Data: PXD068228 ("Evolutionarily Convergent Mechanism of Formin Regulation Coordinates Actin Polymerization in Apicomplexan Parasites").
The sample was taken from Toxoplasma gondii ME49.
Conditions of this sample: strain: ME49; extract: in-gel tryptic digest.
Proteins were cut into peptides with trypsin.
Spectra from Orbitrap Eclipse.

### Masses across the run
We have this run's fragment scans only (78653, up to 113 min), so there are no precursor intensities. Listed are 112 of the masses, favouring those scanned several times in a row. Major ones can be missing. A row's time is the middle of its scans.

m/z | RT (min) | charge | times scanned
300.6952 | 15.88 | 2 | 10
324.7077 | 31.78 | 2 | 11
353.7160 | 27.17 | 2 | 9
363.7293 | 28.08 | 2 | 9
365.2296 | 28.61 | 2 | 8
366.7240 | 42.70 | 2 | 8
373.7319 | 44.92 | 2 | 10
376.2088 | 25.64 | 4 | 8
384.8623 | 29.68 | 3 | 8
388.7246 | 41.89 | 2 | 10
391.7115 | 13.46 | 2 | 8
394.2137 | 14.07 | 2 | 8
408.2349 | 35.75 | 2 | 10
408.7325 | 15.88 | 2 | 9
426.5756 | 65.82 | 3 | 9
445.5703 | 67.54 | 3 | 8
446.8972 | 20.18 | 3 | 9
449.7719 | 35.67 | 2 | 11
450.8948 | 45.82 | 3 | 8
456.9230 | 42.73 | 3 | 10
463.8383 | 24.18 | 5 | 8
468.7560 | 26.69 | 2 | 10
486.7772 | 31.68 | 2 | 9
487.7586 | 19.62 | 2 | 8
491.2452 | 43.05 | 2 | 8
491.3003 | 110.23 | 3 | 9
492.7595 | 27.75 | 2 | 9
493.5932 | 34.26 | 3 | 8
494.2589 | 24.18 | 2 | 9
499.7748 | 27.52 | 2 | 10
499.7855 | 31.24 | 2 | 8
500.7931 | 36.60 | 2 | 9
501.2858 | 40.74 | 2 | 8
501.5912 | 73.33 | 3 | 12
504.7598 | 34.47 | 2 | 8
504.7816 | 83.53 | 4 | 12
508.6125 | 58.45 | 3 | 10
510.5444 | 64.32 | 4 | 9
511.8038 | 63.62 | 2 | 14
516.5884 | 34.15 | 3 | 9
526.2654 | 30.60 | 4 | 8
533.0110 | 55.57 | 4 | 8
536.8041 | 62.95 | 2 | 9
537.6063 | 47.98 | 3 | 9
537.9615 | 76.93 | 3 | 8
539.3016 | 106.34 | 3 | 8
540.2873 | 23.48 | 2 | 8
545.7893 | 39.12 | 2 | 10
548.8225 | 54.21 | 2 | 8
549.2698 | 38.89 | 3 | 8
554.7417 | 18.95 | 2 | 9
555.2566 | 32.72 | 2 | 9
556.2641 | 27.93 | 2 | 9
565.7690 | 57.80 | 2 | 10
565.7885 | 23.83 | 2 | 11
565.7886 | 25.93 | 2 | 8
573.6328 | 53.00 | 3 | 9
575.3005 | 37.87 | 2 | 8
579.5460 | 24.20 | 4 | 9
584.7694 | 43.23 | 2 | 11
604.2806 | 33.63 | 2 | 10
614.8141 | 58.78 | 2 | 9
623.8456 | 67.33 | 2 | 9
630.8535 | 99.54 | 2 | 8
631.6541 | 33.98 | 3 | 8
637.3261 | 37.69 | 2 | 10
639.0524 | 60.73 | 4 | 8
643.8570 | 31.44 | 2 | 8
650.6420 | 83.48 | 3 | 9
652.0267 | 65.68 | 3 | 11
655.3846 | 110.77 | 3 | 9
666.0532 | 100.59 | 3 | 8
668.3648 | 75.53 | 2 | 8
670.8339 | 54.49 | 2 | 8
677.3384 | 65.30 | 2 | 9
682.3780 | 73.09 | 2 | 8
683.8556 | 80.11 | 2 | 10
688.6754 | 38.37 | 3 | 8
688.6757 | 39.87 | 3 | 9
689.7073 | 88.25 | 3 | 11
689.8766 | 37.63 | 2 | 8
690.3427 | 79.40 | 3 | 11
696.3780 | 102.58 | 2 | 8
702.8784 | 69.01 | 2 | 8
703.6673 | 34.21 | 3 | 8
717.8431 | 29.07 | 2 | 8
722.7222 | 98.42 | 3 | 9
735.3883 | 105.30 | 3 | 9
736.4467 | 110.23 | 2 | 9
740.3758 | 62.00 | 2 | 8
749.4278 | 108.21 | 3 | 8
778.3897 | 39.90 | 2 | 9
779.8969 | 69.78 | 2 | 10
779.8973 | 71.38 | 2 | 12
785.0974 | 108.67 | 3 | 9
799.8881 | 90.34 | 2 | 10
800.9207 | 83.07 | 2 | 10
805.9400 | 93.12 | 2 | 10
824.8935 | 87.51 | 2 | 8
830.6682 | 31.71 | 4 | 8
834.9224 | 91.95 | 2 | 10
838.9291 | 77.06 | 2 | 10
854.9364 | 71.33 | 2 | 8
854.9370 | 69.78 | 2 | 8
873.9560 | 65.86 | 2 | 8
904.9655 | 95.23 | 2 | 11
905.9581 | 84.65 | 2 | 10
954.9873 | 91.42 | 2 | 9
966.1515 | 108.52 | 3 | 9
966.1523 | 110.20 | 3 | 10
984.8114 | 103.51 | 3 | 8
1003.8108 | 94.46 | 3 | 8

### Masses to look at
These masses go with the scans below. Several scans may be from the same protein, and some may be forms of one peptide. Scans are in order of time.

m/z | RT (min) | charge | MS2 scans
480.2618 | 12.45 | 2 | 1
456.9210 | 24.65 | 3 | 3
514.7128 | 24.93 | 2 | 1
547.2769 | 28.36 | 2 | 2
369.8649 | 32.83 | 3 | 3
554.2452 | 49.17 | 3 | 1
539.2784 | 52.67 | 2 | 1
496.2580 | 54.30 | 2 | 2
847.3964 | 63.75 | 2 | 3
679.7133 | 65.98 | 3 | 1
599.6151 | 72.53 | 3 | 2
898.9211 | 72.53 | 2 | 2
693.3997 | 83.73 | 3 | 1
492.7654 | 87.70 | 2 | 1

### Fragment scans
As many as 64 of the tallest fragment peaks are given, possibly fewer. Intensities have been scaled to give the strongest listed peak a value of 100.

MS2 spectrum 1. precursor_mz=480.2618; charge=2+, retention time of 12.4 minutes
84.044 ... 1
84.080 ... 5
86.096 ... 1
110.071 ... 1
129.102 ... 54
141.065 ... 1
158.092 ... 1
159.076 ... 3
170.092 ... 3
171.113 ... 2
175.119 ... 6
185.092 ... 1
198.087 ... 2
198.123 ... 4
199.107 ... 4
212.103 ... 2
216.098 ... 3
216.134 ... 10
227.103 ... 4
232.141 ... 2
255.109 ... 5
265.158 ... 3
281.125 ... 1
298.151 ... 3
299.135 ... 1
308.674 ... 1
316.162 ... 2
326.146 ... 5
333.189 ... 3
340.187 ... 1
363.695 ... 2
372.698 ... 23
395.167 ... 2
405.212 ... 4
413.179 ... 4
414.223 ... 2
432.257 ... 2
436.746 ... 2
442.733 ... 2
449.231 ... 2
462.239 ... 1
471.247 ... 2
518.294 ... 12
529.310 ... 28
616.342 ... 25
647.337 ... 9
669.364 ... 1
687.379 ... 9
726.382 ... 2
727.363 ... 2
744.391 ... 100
Peptide candidates:
- SKPELTER (prob. 99%)
Labelled peaks:
84.044 ... 1 (immonium E-H2O)
84.080 ... 5 (immonium K-NH3)
86.096 ... 1 (immonium L/I)
110.071 ... 1 (?)
129.102 ... 54 (?)
141.065 ... 1 (?)
158.092 ... 1 (y1-NH3)
159.076 ... 3 (?)
170.092 ... 3 (?)
171.113 ... 2 (?)
175.119 ... 6 (y1)
185.092 ... 1 (?)
198.087 ... 2 (?)
198.123 ... 4 (b2-H2O)
199.107 ... 4 (b2-NH3)
212.103 ... 2 (?)
216.098 ... 3 (?)
216.134 ... 10 (b2)
227.103 ... 4 (internal PE)
232.141 ... 2 (?)
255.109 ... 5 (?)
265.158 ... 3 (?)
281.125 ... 1 (?)
298.151 ... 3 (?)
299.135 ... 1 (?)
308.674 ... 1 (?)
316.162 ... 2 (?)
326.146 ... 5 (?)
333.189 ... 3 (?)
340.187 ... 1 (internal PEL)
363.695 ... 2 (y6-H2O^2)
372.698 ... 23 (y6^2)
395.167 ... 2 (?)
405.212 ... 4 (y3)
413.179 ... 4 (?)
414.223 ... 2 (?)
432.257 ... 2 (?)
436.746 ... 2 (y7^2)
442.733 ... 2 (?)
449.231 ... 2 (?)
462.239 ... 1 (?)
471.247 ... 2 (?)
518.294 ... 12 (y4)
529.310 ... 28 (?)
616.342 ... 25 (?)
647.337 ... 9 (y5)
669.364 ... 1 (?)
687.379 ... 9 (?)
726.382 ... 2 (y6-H2O)
727.363 ... 2 (y6-NH3)
744.391 ... 100 (y6)
Likely also present: GGTGASPVTGR, 2+, precursor 480.25. Ions: 216.098 is b3 | 232.141 is y2 | 333.189 is y3 | 432.257 is y4 | 529.310 is y5 | 616.342 is y6 | 687.379 is y7

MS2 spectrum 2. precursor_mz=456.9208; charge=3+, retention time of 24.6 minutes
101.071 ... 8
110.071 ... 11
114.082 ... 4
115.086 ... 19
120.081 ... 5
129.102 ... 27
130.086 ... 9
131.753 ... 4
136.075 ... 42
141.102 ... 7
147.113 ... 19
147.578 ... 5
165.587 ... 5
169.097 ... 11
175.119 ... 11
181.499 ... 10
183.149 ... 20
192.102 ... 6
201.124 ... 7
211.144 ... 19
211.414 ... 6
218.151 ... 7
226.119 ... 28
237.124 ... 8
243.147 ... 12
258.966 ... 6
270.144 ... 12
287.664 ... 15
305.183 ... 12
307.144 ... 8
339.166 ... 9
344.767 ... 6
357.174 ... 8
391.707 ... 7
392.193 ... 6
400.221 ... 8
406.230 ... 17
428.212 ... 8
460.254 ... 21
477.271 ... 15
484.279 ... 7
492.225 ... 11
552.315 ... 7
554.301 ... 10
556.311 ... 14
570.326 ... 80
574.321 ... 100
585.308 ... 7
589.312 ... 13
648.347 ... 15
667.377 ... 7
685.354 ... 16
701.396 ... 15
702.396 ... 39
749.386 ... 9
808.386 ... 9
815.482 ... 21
Peptide candidates:
- NKVDLPQPATSAK (prob. 99%)
Labelled peaks:
101.071 ... 8 (immonium Q)
110.071 ... 11 (?)
114.082 ... 4 (?)
115.086 ... 19 (?)
120.081 ... 5 (?)
129.102 ... 27 (y1-H2O)
130.086 ... 9 (y1-NH3)
131.753 ... 4 (?)
136.075 ... 42 (?)
141.102 ... 7 (internal PA-CO)
147.113 ... 19 (y1)
147.578 ... 5 (?)
165.587 ... 5 (?)
169.097 ... 11 (internal PA)
175.119 ... 11 (?)
181.499 ... 10 (?)
183.149 ... 20 (internal LP-CO)
192.102 ... 6 (?)
201.124 ... 7 (y2-NH3)
211.144 ... 19 (internal LP)
211.414 ... 6 (?)
218.151 ... 7 (y2)
226.119 ... 28 (b2-NH3)
237.124 ... 8 (?)
243.147 ... 12 (b2)
258.966 ... 6 (?)
270.144 ... 12 (internal PAT)
287.664 ... 15 (y6^2)
305.183 ... 12 (y3)
307.144 ... 8 (?)
339.166 ... 9 (?)
344.767 ... 6 (?)
357.174 ... 8 (?)
391.707 ... 7 (y8-NH3^2)
392.193 ... 6 (?)
400.221 ... 8 (y8^2)
406.230 ... 17 (y4)
428.212 ... 8 (internal PATSA)
460.254 ... 21 (?)
477.271 ... 15 (y5)
484.279 ... 7 (?)
492.225 ... 11 (?)
552.315 ... 7 (b5-H2O)
554.301 ... 10 (?)
556.311 ... 14 (y6-H2O)
570.326 ... 80 (b5)
574.321 ... 100 (y6)
585.308 ... 7 (?)
589.312 ... 13 (?)
648.347 ... 15 (?)
667.377 ... 7 (b6)
685.354 ... 16 (y7-NH3)
701.396 ... 15 (?)
702.396 ... 39 (?)
749.386 ... 9 (?)
808.386 ... 9 (?)
815.482 ... 21 (?)

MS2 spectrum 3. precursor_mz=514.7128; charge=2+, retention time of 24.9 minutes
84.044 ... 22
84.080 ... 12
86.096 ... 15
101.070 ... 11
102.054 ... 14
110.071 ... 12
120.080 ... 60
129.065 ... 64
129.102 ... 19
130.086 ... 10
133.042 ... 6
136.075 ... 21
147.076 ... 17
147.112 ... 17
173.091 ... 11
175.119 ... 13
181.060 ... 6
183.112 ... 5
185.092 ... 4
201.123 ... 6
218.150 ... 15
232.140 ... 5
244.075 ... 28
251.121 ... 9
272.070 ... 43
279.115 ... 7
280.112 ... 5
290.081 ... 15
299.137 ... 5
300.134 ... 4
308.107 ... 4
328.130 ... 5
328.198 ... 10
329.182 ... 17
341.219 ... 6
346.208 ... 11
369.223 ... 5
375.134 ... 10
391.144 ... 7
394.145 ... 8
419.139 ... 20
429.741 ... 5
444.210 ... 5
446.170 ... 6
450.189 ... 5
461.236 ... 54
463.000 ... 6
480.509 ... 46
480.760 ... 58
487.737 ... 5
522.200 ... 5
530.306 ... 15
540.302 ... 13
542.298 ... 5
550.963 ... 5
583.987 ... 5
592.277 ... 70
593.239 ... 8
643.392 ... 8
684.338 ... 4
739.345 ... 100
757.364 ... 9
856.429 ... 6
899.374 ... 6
Peptide candidates:
- EC(+57.02)FMDQAK (prob. 99%)
Labelled peaks:
84.044 ... 22 (immonium E-H2O)
84.080 ... 12 (immonium K-NH3)
86.096 ... 15 (?)
101.070 ... 11 (immonium Q)
102.054 ... 14 (a1)
110.071 ... 12 (?)
120.080 ... 60 (immonium F)
129.065 ... 64 (?)
129.102 ... 19 (y1-H2O)
130.086 ... 10 (y1-NH3)
133.042 ... 6 (immonium C(cam))
136.075 ... 21 (?)
147.076 ... 17 (?)
147.112 ... 17 (y1)
173.091 ... 11 (?)
175.119 ... 13 (?)
181.060 ... 6 (?)
183.112 ... 5 (?)
185.092 ... 4 (?)
201.123 ... 6 (y2-NH3)
218.150 ... 15 (y2)
232.140 ... 5 (?)
244.075 ... 28 (?)
251.121 ... 9 (internal FM-CO)
272.070 ... 43 (b2-H2O)
279.115 ... 7 (internal FM)
280.112 ... 5 (internal C(+57.02)F-CO)
290.081 ... 15 (b2)
299.137 ... 5 (?)
300.134 ... 4 (?)
308.107 ... 4 (internal C(+57.02)F)
328.130 ... 5 (?)
328.198 ... 10 (y3-H2O)
329.182 ... 17 (y3-NH3)
341.219 ... 6 (?)
346.208 ... 11 (y3)
369.223 ... 5 (?)
375.134 ... 10 (internal MDQ)
391.144 ... 7 (?)
394.145 ... 8 (internal FMD)
419.139 ... 20 (b3-H2O)
429.741 ... 5 (?)
444.210 ... 5 (y4-NH3)
446.170 ... 6 (internal MDQA)
450.189 ... 5 (y7^2)
461.236 ... 54 (y4)
463.000 ... 6 (?)
480.509 ... 46 (?)
480.760 ... 58 (?)
487.737 ... 5 (?)
522.200 ... 5 (internal FMDQ)
530.306 ... 15 (?)
540.302 ... 13 (?)
542.298 ... 5 (?)
550.963 ... 5 (?)
583.987 ... 5 (?)
592.277 ... 70 (y5)
593.239 ... 8 (?)
643.392 ... 8 (?)
684.338 ... 4 (?)
739.345 ... 100 (y6)
757.364 ... 9 (?)
856.429 ... 6 (?)
899.374 ... 6 (y7)

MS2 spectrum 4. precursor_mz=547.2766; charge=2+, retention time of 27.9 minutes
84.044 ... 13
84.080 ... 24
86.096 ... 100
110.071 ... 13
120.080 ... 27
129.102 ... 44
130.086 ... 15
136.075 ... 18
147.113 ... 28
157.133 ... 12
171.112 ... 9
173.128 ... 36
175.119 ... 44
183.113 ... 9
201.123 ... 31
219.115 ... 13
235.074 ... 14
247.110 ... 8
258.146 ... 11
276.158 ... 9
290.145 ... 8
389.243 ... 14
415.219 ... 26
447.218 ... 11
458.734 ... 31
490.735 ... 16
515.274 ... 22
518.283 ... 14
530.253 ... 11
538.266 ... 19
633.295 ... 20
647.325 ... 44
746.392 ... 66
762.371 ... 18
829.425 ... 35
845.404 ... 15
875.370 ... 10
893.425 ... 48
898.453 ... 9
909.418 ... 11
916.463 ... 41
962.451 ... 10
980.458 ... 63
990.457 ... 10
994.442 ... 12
Peptide candidates:
- LSM(+15.99)VEEIEK (prob. 99%)
Labelled peaks:
84.044 ... 13 (immonium E-H2O)
84.080 ... 24 (immonium K-NH3)
86.096 ... 100 (immonium L/I)
110.071 ... 13 (?)
120.080 ... 27 (?)
129.102 ... 44 (y1-H2O)
130.086 ... 15 (y1-NH3)
136.075 ... 18 (?)
147.113 ... 28 (y1)
157.133 ... 12 (?)
171.112 ... 9 (?)
173.128 ... 36 (a2)
175.119 ... 44 (?)
183.113 ... 9 (b2-H2O)
201.123 ... 31 (b2)
219.115 ... 13 (internal M(+15.99)V-CO)
235.074 ... 14 (internal SM(+15.99))
247.110 ... 8 (internal M(+15.99)V)
258.146 ... 11 (y2-H2O)
276.158 ... 9 (y2)
290.145 ... 8 (?)
389.243 ... 14 (y3)
415.219 ... 26 (?)
447.218 ... 11 (b4)
458.734 ... 31 (y8-CH4SO^2)
490.735 ... 16 (y8^2)
515.274 ... 22 (parent-CH4SO^2)
518.283 ... 14 (y4)
530.253 ... 11 (?)
538.266 ... 19 (parent-H2O^2)
633.295 ... 20 (?)
647.325 ... 44 (y5)
746.392 ... 66 (y6)
762.371 ... 18 (?)
829.425 ... 35 (y7-CH4SO)
845.404 ... 15 (?)
875.370 ... 10 (?)
893.425 ... 48 (y7)
898.453 ... 9 (?)
909.418 ... 11 (?)
916.463 ... 41 (y8-CH4SO)
962.451 ... 10 (y8-H2O)
980.458 ... 63 (y8)
990.457 ... 10 (?)
994.442 ... 12 (?)

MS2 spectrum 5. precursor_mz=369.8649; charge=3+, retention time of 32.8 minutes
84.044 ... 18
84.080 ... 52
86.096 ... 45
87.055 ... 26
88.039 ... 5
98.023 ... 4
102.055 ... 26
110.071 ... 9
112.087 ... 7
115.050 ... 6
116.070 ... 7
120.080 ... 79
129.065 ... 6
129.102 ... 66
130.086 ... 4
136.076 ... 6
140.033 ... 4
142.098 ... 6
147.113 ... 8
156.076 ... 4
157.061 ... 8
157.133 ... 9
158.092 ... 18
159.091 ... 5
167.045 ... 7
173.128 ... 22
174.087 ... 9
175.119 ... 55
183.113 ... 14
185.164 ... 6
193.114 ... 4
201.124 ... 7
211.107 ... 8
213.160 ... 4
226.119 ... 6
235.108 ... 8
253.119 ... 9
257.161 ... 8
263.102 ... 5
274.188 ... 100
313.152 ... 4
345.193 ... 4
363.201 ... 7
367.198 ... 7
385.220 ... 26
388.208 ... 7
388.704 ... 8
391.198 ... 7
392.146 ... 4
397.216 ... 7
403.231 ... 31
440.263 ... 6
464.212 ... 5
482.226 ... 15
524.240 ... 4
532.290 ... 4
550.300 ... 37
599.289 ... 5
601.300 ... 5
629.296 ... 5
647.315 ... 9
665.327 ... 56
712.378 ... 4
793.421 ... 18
Peptide candidates:
- NSLKDFEVR (prob. 99%)
Labelled peaks:
84.044 ... 18 (immonium E-H2O)
84.080 ... 52 (immonium K-NH3)
86.096 ... 45 (immonium L/I)
87.055 ... 26 (a1)
88.039 ... 5 (immonium D)
98.023 ... 4 (?)
102.055 ... 26 (immonium E)
110.071 ... 9 (?)
112.087 ... 7 (immonium R-NH3)
115.050 ... 6 (?)
116.070 ... 7 (?)
120.080 ... 79 (immonium F)
129.065 ... 6 (?)
129.102 ... 66 (?)
130.086 ... 4 (?)
136.076 ... 6 (?)
140.033 ... 4 (?)
142.098 ... 6 (?)
147.113 ... 8 (?)
156.076 ... 4 (?)
157.061 ... 8 (?)
157.133 ... 9 (?)
158.092 ... 18 (y1-NH3)
159.091 ... 5 (?)
167.045 ... 7 (?)
173.128 ... 22 (internal SL-CO)
174.087 ... 9 (a2)
175.119 ... 55 (y1)
183.113 ... 14 (internal SL-H2O)
185.164 ... 6 (?)
193.114 ... 4 (y3-H2O^2)
201.124 ... 7 (internal SL)
211.107 ... 8 (?)
213.160 ... 4 (?)
226.119 ... 6 (?)
235.108 ... 8 (internal DF-CO)
253.119 ... 9 (?)
257.161 ... 8 (y2-NH3)
263.102 ... 5 (internal DF)
274.188 ... 100 (y2)
313.152 ... 4 (?)
345.193 ... 4 (?)
363.201 ... 7 (?)
367.198 ... 7 (?)
385.220 ... 26 (y3-H2O)
388.208 ... 7 (y6-H2O^2)
388.704 ... 8 (y6-NH3^2)
391.198 ... 7 (internal KDF)
392.146 ... 4 (internal DFE)
397.216 ... 7 (y6^2)
403.231 ... 31 (y3)
440.263 ... 6 (?)
464.212 ... 5 (?)
482.226 ... 15 (?)
524.240 ... 4 (?)
532.290 ... 4 (y4-H2O)
550.300 ... 37 (y4)
599.289 ... 5 (?)
601.300 ... 5 (?)
629.296 ... 5 (?)
647.315 ... 9 (y5-H2O)
665.327 ... 56 (y5)
712.378 ... 4 (?)
793.421 ... 18 (y6)

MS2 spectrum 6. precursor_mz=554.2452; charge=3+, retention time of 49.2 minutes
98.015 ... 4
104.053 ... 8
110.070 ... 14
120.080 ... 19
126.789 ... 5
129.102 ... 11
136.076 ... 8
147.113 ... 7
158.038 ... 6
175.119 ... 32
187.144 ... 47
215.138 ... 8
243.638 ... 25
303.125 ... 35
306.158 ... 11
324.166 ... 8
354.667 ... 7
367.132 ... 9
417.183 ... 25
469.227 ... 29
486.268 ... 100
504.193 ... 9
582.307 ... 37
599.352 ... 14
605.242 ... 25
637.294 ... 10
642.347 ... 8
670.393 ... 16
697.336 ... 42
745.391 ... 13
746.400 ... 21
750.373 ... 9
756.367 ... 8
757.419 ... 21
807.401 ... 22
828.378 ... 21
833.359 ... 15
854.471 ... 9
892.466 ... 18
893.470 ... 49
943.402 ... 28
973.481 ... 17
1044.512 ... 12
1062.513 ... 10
Peptide candidates:
- THHNDLDMDLYMR (prob. 99%)
Labelled peaks:
98.015 ... 4 (?)
104.053 ... 8 (immonium M)
110.070 ... 14 (immonium H)
120.080 ... 19 (?)
126.789 ... 5 (?)
129.102 ... 11 (?)
136.076 ... 8 (immonium Y)
147.113 ... 7 (?)
158.038 ... 6 (?)
175.119 ... 32 (y1)
187.144 ... 47 (?)
215.138 ... 8 (?)
243.638 ... 25 (?)
303.125 ... 35 (b5^2)
306.158 ... 11 (y2)
324.166 ... 8 (?)
354.667 ... 7 (?)
367.132 ... 9 (?)
417.183 ... 25 (b7^2)
469.227 ... 29 (y3)
486.268 ... 100 (?)
504.193 ... 9 (internal HHND)
582.307 ... 37 (y4)
599.352 ... 14 (?)
605.242 ... 25 (b5)
637.294 ... 10 (?)
642.347 ... 8 (?)
670.393 ... 16 (?)
697.336 ... 42 (y5)
745.391 ... 13 (?)
746.400 ... 21 (?)
750.373 ... 9 (?)
756.367 ... 8 (?)
757.419 ... 21 (?)
807.401 ... 22 (?)
828.378 ... 21 (y6)
833.359 ... 15 (b7)
854.471 ... 9 (?)
892.466 ... 18 (?)
893.470 ... 49 (?)
943.402 ... 28 (y7)
973.481 ... 17 (?)
1044.512 ... 12 (?)
1062.513 ... 10 (?)

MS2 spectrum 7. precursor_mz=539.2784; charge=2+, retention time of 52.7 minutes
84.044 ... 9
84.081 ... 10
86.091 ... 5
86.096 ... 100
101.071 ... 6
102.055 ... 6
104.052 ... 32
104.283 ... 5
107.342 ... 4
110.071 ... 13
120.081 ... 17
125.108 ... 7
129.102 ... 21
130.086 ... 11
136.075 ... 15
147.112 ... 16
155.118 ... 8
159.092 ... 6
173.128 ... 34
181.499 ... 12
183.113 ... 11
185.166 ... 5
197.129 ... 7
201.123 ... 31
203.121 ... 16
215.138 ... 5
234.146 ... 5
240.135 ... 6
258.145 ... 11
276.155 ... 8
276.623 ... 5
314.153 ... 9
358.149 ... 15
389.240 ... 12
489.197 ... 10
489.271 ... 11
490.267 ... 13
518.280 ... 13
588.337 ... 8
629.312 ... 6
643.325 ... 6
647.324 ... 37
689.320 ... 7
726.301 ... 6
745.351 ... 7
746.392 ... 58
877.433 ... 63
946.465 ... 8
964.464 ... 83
Compared with scan 4, this peptide measures about 16.00 Da lighter. The peaks in common include that scan's b2, y1, y2, y3, y4, y5 and y6. Moved by the same mass: that scan's y7 to 877.433, y8 to 964.464.
Peptide candidates:
- LSMVEEIEK (prob. 99%)
Labelled peaks:
84.044 ... 9 (immonium E-H2O)
84.081 ... 10 (immonium K-NH3)
86.091 ... 5 (?)
86.096 ... 100 (immonium L/I)
101.071 ... 6 (?)
102.055 ... 6 (immonium E)
104.052 ... 32 (immonium M)
104.283 ... 5 (?)
107.342 ... 4 (?)
110.071 ... 13 (?)
120.081 ... 17 (?)
125.108 ... 7 (?)
129.102 ... 21 (y1-H2O)
130.086 ... 11 (y1-NH3)
136.075 ... 15 (?)
147.112 ... 16 (y1)
155.118 ... 8 (?)
159.092 ... 6 (?)
173.128 ... 34 (a2)
181.499 ... 12 (?)
183.113 ... 11 (b2-H2O)
185.166 ... 5 (?)
197.129 ... 7 (?)
201.123 ... 31 (b2)
203.121 ... 16 (?)
215.138 ... 5 (?)
234.146 ... 5 (?)
240.135 ... 6 (?)
258.145 ... 11 (y2-H2O)
276.155 ... 8 (y2)
276.623 ... 5 (?)
314.153 ... 9 (b3-H2O)
358.149 ... 15 (?)
389.240 ... 12 (y3)
489.197 ... 10 (internal MVEE)
489.271 ... 11 (?)
490.267 ... 13 (?)
518.280 ... 13 (y4)
588.337 ... 8 (?)
629.312 ... 6 (y5-H2O)
643.325 ... 6 (?)
647.324 ... 37 (y5)
689.320 ... 7 (b6)
726.301 ... 6 (?)
745.351 ... 7 (?)
746.392 ... 58 (y6)
877.433 ... 63 (y7)
946.465 ... 8 (?)
964.464 ... 83 (y8)

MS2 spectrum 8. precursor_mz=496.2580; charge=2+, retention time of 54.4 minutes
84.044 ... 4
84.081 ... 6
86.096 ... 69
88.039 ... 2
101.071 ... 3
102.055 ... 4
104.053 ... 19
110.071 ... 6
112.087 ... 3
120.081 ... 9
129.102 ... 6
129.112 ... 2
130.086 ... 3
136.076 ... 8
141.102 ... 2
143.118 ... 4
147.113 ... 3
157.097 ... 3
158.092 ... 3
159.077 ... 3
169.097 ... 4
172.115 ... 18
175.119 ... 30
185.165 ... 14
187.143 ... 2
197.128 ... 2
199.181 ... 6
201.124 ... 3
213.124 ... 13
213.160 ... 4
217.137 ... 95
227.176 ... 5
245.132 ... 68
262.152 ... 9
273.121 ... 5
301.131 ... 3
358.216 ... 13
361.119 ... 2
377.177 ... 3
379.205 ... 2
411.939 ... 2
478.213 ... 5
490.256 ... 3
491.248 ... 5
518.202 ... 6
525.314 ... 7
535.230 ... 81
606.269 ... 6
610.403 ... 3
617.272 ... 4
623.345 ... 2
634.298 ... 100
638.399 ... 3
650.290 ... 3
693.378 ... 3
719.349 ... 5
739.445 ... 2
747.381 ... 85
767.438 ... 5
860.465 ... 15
Peptide candidates:
- MLIVGGMDR (prob. 99%)
Labelled peaks:
84.044 ... 4 (?)
84.081 ... 6 (?)
86.096 ... 69 (immonium L/I)
88.039 ... 2 (immonium D)
101.071 ... 3 (?)
102.055 ... 4 (?)
104.053 ... 19 (immonium M)
110.071 ... 6 (?)
112.087 ... 3 (immonium R-NH3)
120.081 ... 9 (?)
129.102 ... 6 (internal VG-CO)
129.112 ... 2 (immonium R)
130.086 ... 3 (?)
136.076 ... 8 (?)
141.102 ... 2 (?)
143.118 ... 4 (?)
147.113 ... 3 (?)
157.097 ... 3 (internal VG)
158.092 ... 3 (y1-NH3)
159.077 ... 3 (?)
169.097 ... 4 (?)
172.115 ... 18 (?)
175.119 ... 30 (y1)
185.165 ... 14 (internal IV-CO)
187.143 ... 2 (?)
197.128 ... 2 (?)
199.181 ... 6 (internal LI-CO)
201.124 ... 3 (?)
213.124 ... 13 (?)
213.160 ... 4 (internal IV)
217.137 ... 95 (a2)
227.176 ... 5 (internal LI)
245.132 ... 68 (b2)
262.152 ... 9 (?)
273.121 ... 5 (y2-NH3)
301.131 ... 3 (?)
358.216 ... 13 (b3)
361.119 ... 2 (internal GGMD)
377.177 ... 3 (?)
379.205 ... 2 (?)
411.939 ... 2 (?)
478.213 ... 5 (y4)
490.256 ... 3 (?)
491.248 ... 5 (?)
518.202 ... 6 (y5-NH3)
525.314 ... 7 (?)
535.230 ... 81 (y5)
606.269 ... 6 (?)
610.403 ... 3 (?)
617.272 ... 4 (y6-NH3)
623.345 ... 2 (?)
634.298 ... 100 (y6)
638.399 ... 3 (?)
650.290 ... 3 (?)
693.378 ... 3 (?)
719.349 ... 5 (?)
739.445 ... 2 (?)
747.381 ... 85 (y7)
767.438 ... 5 (?)
860.465 ... 15 (y8)
Likely also present: LRSPALELDMQGR, 3+, precursor 495.93. Ions: 525.314 is b5 | 606.269 is y5 | 638.399 is b6 | 719.349 is y6 | 767.438 is b7

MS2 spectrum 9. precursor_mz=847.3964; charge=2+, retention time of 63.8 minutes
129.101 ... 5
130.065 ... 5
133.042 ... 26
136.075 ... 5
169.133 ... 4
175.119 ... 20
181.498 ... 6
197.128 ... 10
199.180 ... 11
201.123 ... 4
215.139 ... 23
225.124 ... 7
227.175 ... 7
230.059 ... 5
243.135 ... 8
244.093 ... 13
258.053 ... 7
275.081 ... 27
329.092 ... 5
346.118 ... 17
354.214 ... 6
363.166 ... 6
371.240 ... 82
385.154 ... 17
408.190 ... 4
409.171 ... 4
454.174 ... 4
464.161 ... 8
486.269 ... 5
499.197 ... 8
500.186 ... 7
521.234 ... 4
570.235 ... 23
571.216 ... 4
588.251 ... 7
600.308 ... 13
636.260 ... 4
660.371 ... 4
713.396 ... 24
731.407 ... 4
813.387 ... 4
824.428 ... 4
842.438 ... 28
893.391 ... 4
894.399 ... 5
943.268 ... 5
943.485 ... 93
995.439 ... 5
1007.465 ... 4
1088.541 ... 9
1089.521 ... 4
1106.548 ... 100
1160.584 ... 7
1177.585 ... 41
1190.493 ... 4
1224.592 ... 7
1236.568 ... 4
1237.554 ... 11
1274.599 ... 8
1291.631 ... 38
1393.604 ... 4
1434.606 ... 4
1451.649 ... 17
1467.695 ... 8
Peptide candidates:
- ELC(+57.02)NAYTELNDPVR (prob. 99%)
Labelled peaks:
129.101 ... 5 (?)
130.065 ... 5 (?)
133.042 ... 26 (immonium C(cam))
136.075 ... 5 (immonium Y)
169.133 ... 4 (internal PV-CO)
175.119 ... 20 (y1)
181.498 ... 6 (?)
197.128 ... 10 (internal PV)
199.180 ... 11 (?)
201.123 ... 4 (?)
215.139 ... 23 (a2)
225.124 ... 7 (b2-H2O)
227.175 ... 7 (?)
230.059 ... 5 (?)
243.135 ... 8 (b2)
244.093 ... 13 (?)
258.053 ... 7 (?)
275.081 ... 27 (internal C(+57.02)N)
329.092 ... 5 (?)
346.118 ... 17 (internal C(+57.02)NA)
354.214 ... 6 (y3-NH3)
363.166 ... 6 (?)
371.240 ... 82 (y3)
385.154 ... 17 (b3-H2O)
408.190 ... 4 (?)
409.171 ... 4 (?)
454.174 ... 4 (?)
464.161 ... 8 (?)
486.269 ... 5 (y4)
499.197 ... 8 (b4-H2O)
500.186 ... 7 (b4-NH3)
521.234 ... 4 (?)
570.235 ... 23 (b5-H2O)
571.216 ... 4 (b5-NH3)
588.251 ... 7 (b5)
600.308 ... 13 (y5)
636.260 ... 4 (?)
660.371 ... 4 (?)
713.396 ... 24 (y6)
731.407 ... 4 (?)
813.387 ... 4 (?)
824.428 ... 4 (y7-H2O)
842.438 ... 28 (y7)
893.391 ... 4 (?)
894.399 ... 5 (?)
943.268 ... 5 (?)
943.485 ... 93 (y8)
995.439 ... 5 (?)
1007.465 ... 4 (?)
1088.541 ... 9 (y9-H2O)
1089.521 ... 4 (y9-NH3)
1106.548 ... 100 (y9)
1160.584 ... 7 (?)
1177.585 ... 41 (y10)
1190.493 ... 4 (?)
1224.592 ... 7 (?)
1236.568 ... 4 (?)
1237.554 ... 11 (?)
1274.599 ... 8 (y11-NH3)
1291.631 ... 38 (y11)
1393.604 ... 4 (?)
1434.606 ... 4 (?)
1451.649 ... 17 (y12)
1467.695 ... 8 (?)

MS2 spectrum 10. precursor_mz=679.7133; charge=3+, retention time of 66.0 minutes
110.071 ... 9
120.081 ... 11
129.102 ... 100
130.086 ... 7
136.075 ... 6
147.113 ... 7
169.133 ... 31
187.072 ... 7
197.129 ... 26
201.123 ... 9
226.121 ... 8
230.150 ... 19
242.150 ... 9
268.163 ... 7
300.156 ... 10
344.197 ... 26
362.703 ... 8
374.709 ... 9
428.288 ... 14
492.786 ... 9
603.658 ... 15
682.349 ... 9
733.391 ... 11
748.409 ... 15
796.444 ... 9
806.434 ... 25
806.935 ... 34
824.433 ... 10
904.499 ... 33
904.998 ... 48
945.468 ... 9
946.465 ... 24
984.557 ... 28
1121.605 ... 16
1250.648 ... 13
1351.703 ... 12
Peptide candidates:
- TKPVFITEHPQIMSPLAK (prob. 90%)
Labelled peaks:
110.071 ... 9 (immonium H)
120.081 ... 11 (immonium F)
129.102 ... 100 (y1-H2O)
130.086 ... 7 (y1-NH3)
136.075 ... 6 (?)
147.113 ... 7 (y1)
169.133 ... 31 (?)
187.072 ... 7 (?)
197.129 ... 26 (?)
201.123 ... 9 (y2-NH3)
226.121 ... 8 (?)
230.150 ... 19 (b2)
242.150 ... 9 (?)
268.163 ... 7 (?)
300.156 ... 10 (?)
344.197 ... 26 (internal PVF)
362.703 ... 8 (?)
374.709 ... 9 (?)
428.288 ... 14 (y4)
492.786 ... 9 (y9^2)
603.658 ... 15 (?)
682.349 ... 9 (?)
733.391 ... 11 (?)
748.409 ... 15 (?)
796.444 ... 9 (?)
806.434 ... 25 (y14^2)
806.935 ... 34 (y14^2 M+1)
824.433 ... 10 (?)
904.499 ... 33 (y16^2)
904.998 ... 48 (y16^2 M+1)
945.468 ... 9 (?)
946.465 ... 24 (?)
984.557 ... 28 (y9)
1121.605 ... 16 (y10)
1250.648 ... 13 (y11)
1351.703 ... 12 (y12)

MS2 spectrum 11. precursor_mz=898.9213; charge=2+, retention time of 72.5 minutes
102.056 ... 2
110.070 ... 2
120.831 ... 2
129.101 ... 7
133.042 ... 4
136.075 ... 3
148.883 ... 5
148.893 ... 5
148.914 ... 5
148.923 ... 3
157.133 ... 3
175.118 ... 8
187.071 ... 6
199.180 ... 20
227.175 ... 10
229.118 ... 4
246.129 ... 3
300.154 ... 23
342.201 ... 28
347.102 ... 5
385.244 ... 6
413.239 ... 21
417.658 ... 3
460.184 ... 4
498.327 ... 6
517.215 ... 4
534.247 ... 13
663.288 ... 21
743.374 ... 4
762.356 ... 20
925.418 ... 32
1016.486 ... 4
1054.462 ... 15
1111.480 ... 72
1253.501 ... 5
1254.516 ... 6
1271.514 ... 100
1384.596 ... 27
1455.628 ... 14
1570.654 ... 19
Peptide candidates:
- LLDALC(+57.02)GEYVEC(+57.02)QAR (prob. 99%)
Labelled peaks:
102.056 ... 2 (immonium E)
110.070 ... 2 (?)
120.831 ... 2 (?)
129.101 ... 7 (?)
133.042 ... 4 (immonium C(cam))
136.075 ... 3 (immonium Y)
148.883 ... 5 (?)
148.893 ... 5 (?)
148.914 ... 5 (?)
148.923 ... 3 (?)
157.133 ... 3 (?)
175.118 ... 8 (y1)
187.071 ... 6 (internal DA)
199.180 ... 20 (a2)
227.175 ... 10 (b2)
229.118 ... 4 (internal LD)
246.129 ... 3 (?)
300.154 ... 23 (internal LDA)
342.201 ... 28 (b3)
347.102 ... 5 (internal C(+57.02)GE)
385.244 ... 6 (a4)
413.239 ... 21 (b4)
417.658 ... 3 (?)
460.184 ... 4 (internal DALC(+57.02))
498.327 ... 6 (?)
517.215 ... 4 (y4-NH3)
534.247 ... 13 (y4)
663.288 ... 21 (y5)
743.374 ... 4 (b7)
762.356 ... 20 (y6)
925.418 ... 32 (y7)
1016.486 ... 4 (?)
1054.462 ... 15 (y8)
1111.480 ... 72 (y9)
1253.501 ... 5 (y10-H2O)
1254.516 ... 6 (?)
1271.514 ... 100 (y10)
1384.596 ... 27 (y11)
1455.628 ... 14 (y12)
1570.654 ... 19 (y13)

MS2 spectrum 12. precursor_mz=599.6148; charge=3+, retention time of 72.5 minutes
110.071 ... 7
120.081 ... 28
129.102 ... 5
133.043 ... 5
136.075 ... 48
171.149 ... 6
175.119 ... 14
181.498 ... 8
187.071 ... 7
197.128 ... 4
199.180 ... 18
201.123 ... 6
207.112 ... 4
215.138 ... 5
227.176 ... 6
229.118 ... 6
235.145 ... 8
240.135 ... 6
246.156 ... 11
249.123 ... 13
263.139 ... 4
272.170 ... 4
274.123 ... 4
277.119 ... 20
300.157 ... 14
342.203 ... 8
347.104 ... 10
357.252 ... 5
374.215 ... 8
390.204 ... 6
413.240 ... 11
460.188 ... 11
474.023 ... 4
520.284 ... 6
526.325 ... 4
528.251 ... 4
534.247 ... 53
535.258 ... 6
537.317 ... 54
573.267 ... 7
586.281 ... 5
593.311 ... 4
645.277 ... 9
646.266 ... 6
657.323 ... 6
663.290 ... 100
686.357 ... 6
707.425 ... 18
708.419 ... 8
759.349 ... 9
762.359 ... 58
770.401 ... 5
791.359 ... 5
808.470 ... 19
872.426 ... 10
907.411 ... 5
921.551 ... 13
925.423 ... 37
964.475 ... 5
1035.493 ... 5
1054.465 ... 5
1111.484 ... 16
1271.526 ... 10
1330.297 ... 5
Same neutral mass as scan 11, in a different charge state and at about the same time. Shared peaks include that scan's y1, y4, y5, y6, y7, y8, y9 and y10.
Peptide candidates:
- LLDALC(+57.02)GEYVEC(+57.02)QAR (prob. 99%)
Labelled peaks:
110.071 ... 7 (?)
120.081 ... 28 (?)
129.102 ... 5 (?)
133.043 ... 5 (immonium C(cam))
136.075 ... 48 (immonium Y)
171.149 ... 6 (?)
175.119 ... 14 (y1)
181.498 ... 8 (?)
187.071 ... 7 (internal DA)
197.128 ... 4 (?)
199.180 ... 18 (a2)
201.123 ... 6 (internal LD-CO)
207.112 ... 4 (?)
215.138 ... 5 (?)
227.176 ... 6 (b2)
229.118 ... 6 (internal LD)
235.145 ... 8 (internal YV-CO)
240.135 ... 6 (?)
246.156 ... 11 (y2)
249.123 ... 13 (?)
263.139 ... 4 (internal YV)
272.170 ... 4 (?)
274.123 ... 4 (internal LC(+57.02))
277.119 ... 20 (?)
300.157 ... 14 (internal LDA)
342.203 ... 8 (b3)
347.104 ... 10 (internal C(+57.02)GE)
357.252 ... 5 (?)
374.215 ... 8 (y3)
390.204 ... 6 (?)
413.240 ... 11 (b4)
460.188 ... 11 (internal DALC(+57.02))
474.023 ... 4 (?)
520.284 ... 6 (?)
526.325 ... 4 (b5)
528.251 ... 4 (?)
534.247 ... 53 (y4)
535.258 ... 6 (?)
537.317 ... 54 (?)
573.267 ... 7 (?)
586.281 ... 5 (?)
593.311 ... 4 (?)
645.277 ... 9 (y5-H2O)
646.266 ... 6 (y5-NH3)
657.323 ... 6 (?)
663.290 ... 100 (y5)
686.357 ... 6 (b6)
707.425 ... 18 (?)
708.419 ... 8 (?)
759.349 ... 9 (?)
762.359 ... 58 (y6)
770.401 ... 5 (?)
791.359 ... 5 (?)
808.470 ... 19 (?)
872.426 ... 10 (b8)
907.411 ... 5 (y7-H2O)
921.551 ... 13 (?)
925.423 ... 37 (y7)
964.475 ... 5 (?)
1035.493 ... 5 (b9)
1054.465 ... 5 (y8)
1111.484 ... 16 (y9)
1271.526 ... 10 (y10)
1330.297 ... 5 (?)

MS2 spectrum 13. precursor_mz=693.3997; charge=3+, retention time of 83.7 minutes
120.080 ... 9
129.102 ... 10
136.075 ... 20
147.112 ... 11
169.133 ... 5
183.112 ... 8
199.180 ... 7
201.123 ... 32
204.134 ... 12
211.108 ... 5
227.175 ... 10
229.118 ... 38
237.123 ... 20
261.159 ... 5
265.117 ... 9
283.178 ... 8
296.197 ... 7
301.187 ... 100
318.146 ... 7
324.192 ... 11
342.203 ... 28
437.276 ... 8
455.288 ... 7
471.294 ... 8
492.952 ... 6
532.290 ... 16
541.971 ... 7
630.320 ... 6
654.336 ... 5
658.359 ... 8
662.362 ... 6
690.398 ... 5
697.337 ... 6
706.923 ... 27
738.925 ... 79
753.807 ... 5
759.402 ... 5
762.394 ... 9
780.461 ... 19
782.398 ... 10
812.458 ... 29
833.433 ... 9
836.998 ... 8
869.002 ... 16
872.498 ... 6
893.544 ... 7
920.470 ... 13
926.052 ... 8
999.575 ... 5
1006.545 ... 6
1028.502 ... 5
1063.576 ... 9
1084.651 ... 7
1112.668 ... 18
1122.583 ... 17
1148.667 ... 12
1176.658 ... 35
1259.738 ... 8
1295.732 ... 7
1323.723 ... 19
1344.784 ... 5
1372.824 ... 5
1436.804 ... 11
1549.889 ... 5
Peptide candidates:
- EVILFPAM(+15.99)RPQPLVGIPGK (prob. 99%)
Labelled peaks:
120.080 ... 9 (immonium F)
129.102 ... 10 (y1-H2O)
136.075 ... 20 (?)
147.112 ... 11 (y1)
169.133 ... 5 (?)
183.112 ... 8 (?)
199.180 ... 7 (internal IL-CO)
201.123 ... 32 (a2)
204.134 ... 12 (y2)
211.108 ... 5 (b2-H2O)
227.175 ... 10 (internal IL)
229.118 ... 38 (b2)
237.123 ... 20 (?)
261.159 ... 5 (internal LF)
265.117 ... 9 (?)
283.178 ... 8 (y3-H2O)
296.197 ... 7 (?)
301.187 ... 100 (y3)
318.146 ... 7 (?)
324.192 ... 11 (b3-H2O)
342.203 ... 28 (b3)
437.276 ... 8 (b4-H2O)
455.288 ... 7 (b4)
471.294 ... 8 (y5)
492.952 ... 6 (?)
532.290 ... 16 (?)
541.971 ... 7 (?)
630.320 ... 6 (?)
654.336 ... 5 (?)
658.359 ... 8 (?)
662.362 ... 6 (?)
690.398 ... 5 (y13^2)
697.337 ... 6 (?)
706.923 ... 27 (y14-CH4SO^2)
738.925 ... 79 (y14^2)
753.807 ... 5 (?)
759.402 ... 5 (?)
762.394 ... 9 (?)
780.461 ... 19 (y15-CH4SO^2)
782.398 ... 10 (?)
812.458 ... 29 (y15^2)
833.433 ... 9 (?)
836.998 ... 8 (y16-CH4SO^2)
869.002 ... 16 (y16^2)
872.498 ... 6 (?)
893.544 ... 7 (?)
920.470 ... 13 (?)
926.052 ... 8 (?)
999.575 ... 5 (?)
1006.545 ... 6 (?)
1028.502 ... 5 (?)
1063.576 ... 9 (?)
1084.651 ... 7 (?)
1112.668 ... 18 (?)
1122.583 ... 17 (?)
1148.667 ... 12 (?)
1176.658 ... 35 (?)
1259.738 ... 8 (?)
1295.732 ... 7 (?)
1323.723 ... 19 (?)
1344.784 ... 5 (?)
1372.824 ... 5 (?)
1436.804 ... 11 (?)
1549.889 ... 5 (?)

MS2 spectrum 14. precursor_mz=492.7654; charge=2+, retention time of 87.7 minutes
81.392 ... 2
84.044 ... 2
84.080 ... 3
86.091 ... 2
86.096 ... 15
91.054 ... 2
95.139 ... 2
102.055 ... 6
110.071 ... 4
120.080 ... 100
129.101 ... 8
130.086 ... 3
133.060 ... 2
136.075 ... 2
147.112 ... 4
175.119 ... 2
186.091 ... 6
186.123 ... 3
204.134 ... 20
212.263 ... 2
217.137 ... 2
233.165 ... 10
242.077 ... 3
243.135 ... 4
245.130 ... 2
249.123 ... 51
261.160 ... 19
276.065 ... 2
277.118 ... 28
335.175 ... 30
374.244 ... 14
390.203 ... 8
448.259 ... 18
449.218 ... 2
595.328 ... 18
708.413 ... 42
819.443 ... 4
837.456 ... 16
Peptide candidates:
- FELFLMGK (prob. 99%)
Labelled peaks:
81.392 ... 2 (?)
84.044 ... 2 (immonium E-H2O)
84.080 ... 3 (immonium K-NH3)
86.091 ... 2 (?)
86.096 ... 15 (immonium L/I)
91.054 ... 2 (?)
95.139 ... 2 (?)
102.055 ... 6 (immonium E)
110.071 ... 4 (?)
120.080 ... 100 (immonium F)
129.101 ... 8 (y1-H2O)
130.086 ... 3 (y1-NH3)
133.060 ... 2 (?)
136.075 ... 2 (?)
147.112 ... 4 (y1)
175.119 ... 2 (?)
186.091 ... 6 (?)
186.123 ... 3 (y2-H2O)
204.134 ... 20 (y2)
212.263 ... 2 (?)
217.137 ... 2 (internal LM-CO)
233.165 ... 10 (internal LF-CO)
242.077 ... 3 (?)
243.135 ... 4 (internal EL)
245.130 ... 2 (internal LM)
249.123 ... 51 (a2)
261.160 ... 19 (internal LF)
276.065 ... 2 (?)
277.118 ... 28 (b2)
335.175 ... 30 (y3)
374.244 ... 14 (internal LFL)
390.203 ... 8 (b3)
448.259 ... 18 (y4)
449.218 ... 2 (internal FLMG)
595.328 ... 18 (y5)
708.413 ... 42 (y6)
819.443 ... 4 (y7-H2O)
837.456 ... 16 (y7)

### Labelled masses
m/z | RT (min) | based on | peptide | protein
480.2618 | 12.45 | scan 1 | SKPELTER | Lysine--tRNA ligase (S8F2I2)
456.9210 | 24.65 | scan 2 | NKVDLPQPATSAK | Lysine--tRNA ligase (S8F2I2)
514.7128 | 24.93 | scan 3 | EC(+57.02)FMDQAK | Lysine--tRNA ligase (S8F2I2)
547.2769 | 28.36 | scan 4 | LSM(+15.99)VEEIEK | Lysine--tRNA ligase (S8F2I2)
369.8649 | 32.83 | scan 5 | NSLKDFEVR | Lysine--tRNA ligase (S8F2I2)
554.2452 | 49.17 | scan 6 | THHNDLDMDLYMR | Lysine--tRNA ligase (S8F2I2)
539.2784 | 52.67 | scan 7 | LSMVEEIEK | Lysine--tRNA ligase (S8F2I2)
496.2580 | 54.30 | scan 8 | MLIVGGMDR | Lysine--tRNA ligase (S8F2I2)
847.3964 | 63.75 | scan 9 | ELC(+57.02)NAYTELNDPVR | Lysine--tRNA ligase (S8F2I2)
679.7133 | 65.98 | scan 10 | TKPVFITEHPQIMSPLAK | Lysine--tRNA ligase (S8F2I2)
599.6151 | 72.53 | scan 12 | LLDALC(+57.02)GEYVEC(+57.02)QAR | Lysine--tRNA ligase (S8F2I2)
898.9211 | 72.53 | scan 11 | LLDALC(+57.02)GEYVEC(+57.02)QAR | Lysine--tRNA ligase (S8F2I2)
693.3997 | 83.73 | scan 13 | EVILFPAM(+15.99)RPQPLVGIPGK | Lysine--tRNA ligase (S8F2I2)
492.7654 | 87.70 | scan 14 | FELFLMGK | Lysine--tRNA ligase (S8F2I2)

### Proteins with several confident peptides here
- Scans 1, 2, 3, 4, 5, 6, 7, 8, 9, 10, 11, 12, 13 and 14: 12 peptides of Lysine--tRNA ligase (TGME49_205710, S8F2I2). These scans cover residues 277-285, 344-356, 365-373, 453-461, 487-532, 536-565, 568-575 and 624-642 of its 658 residues.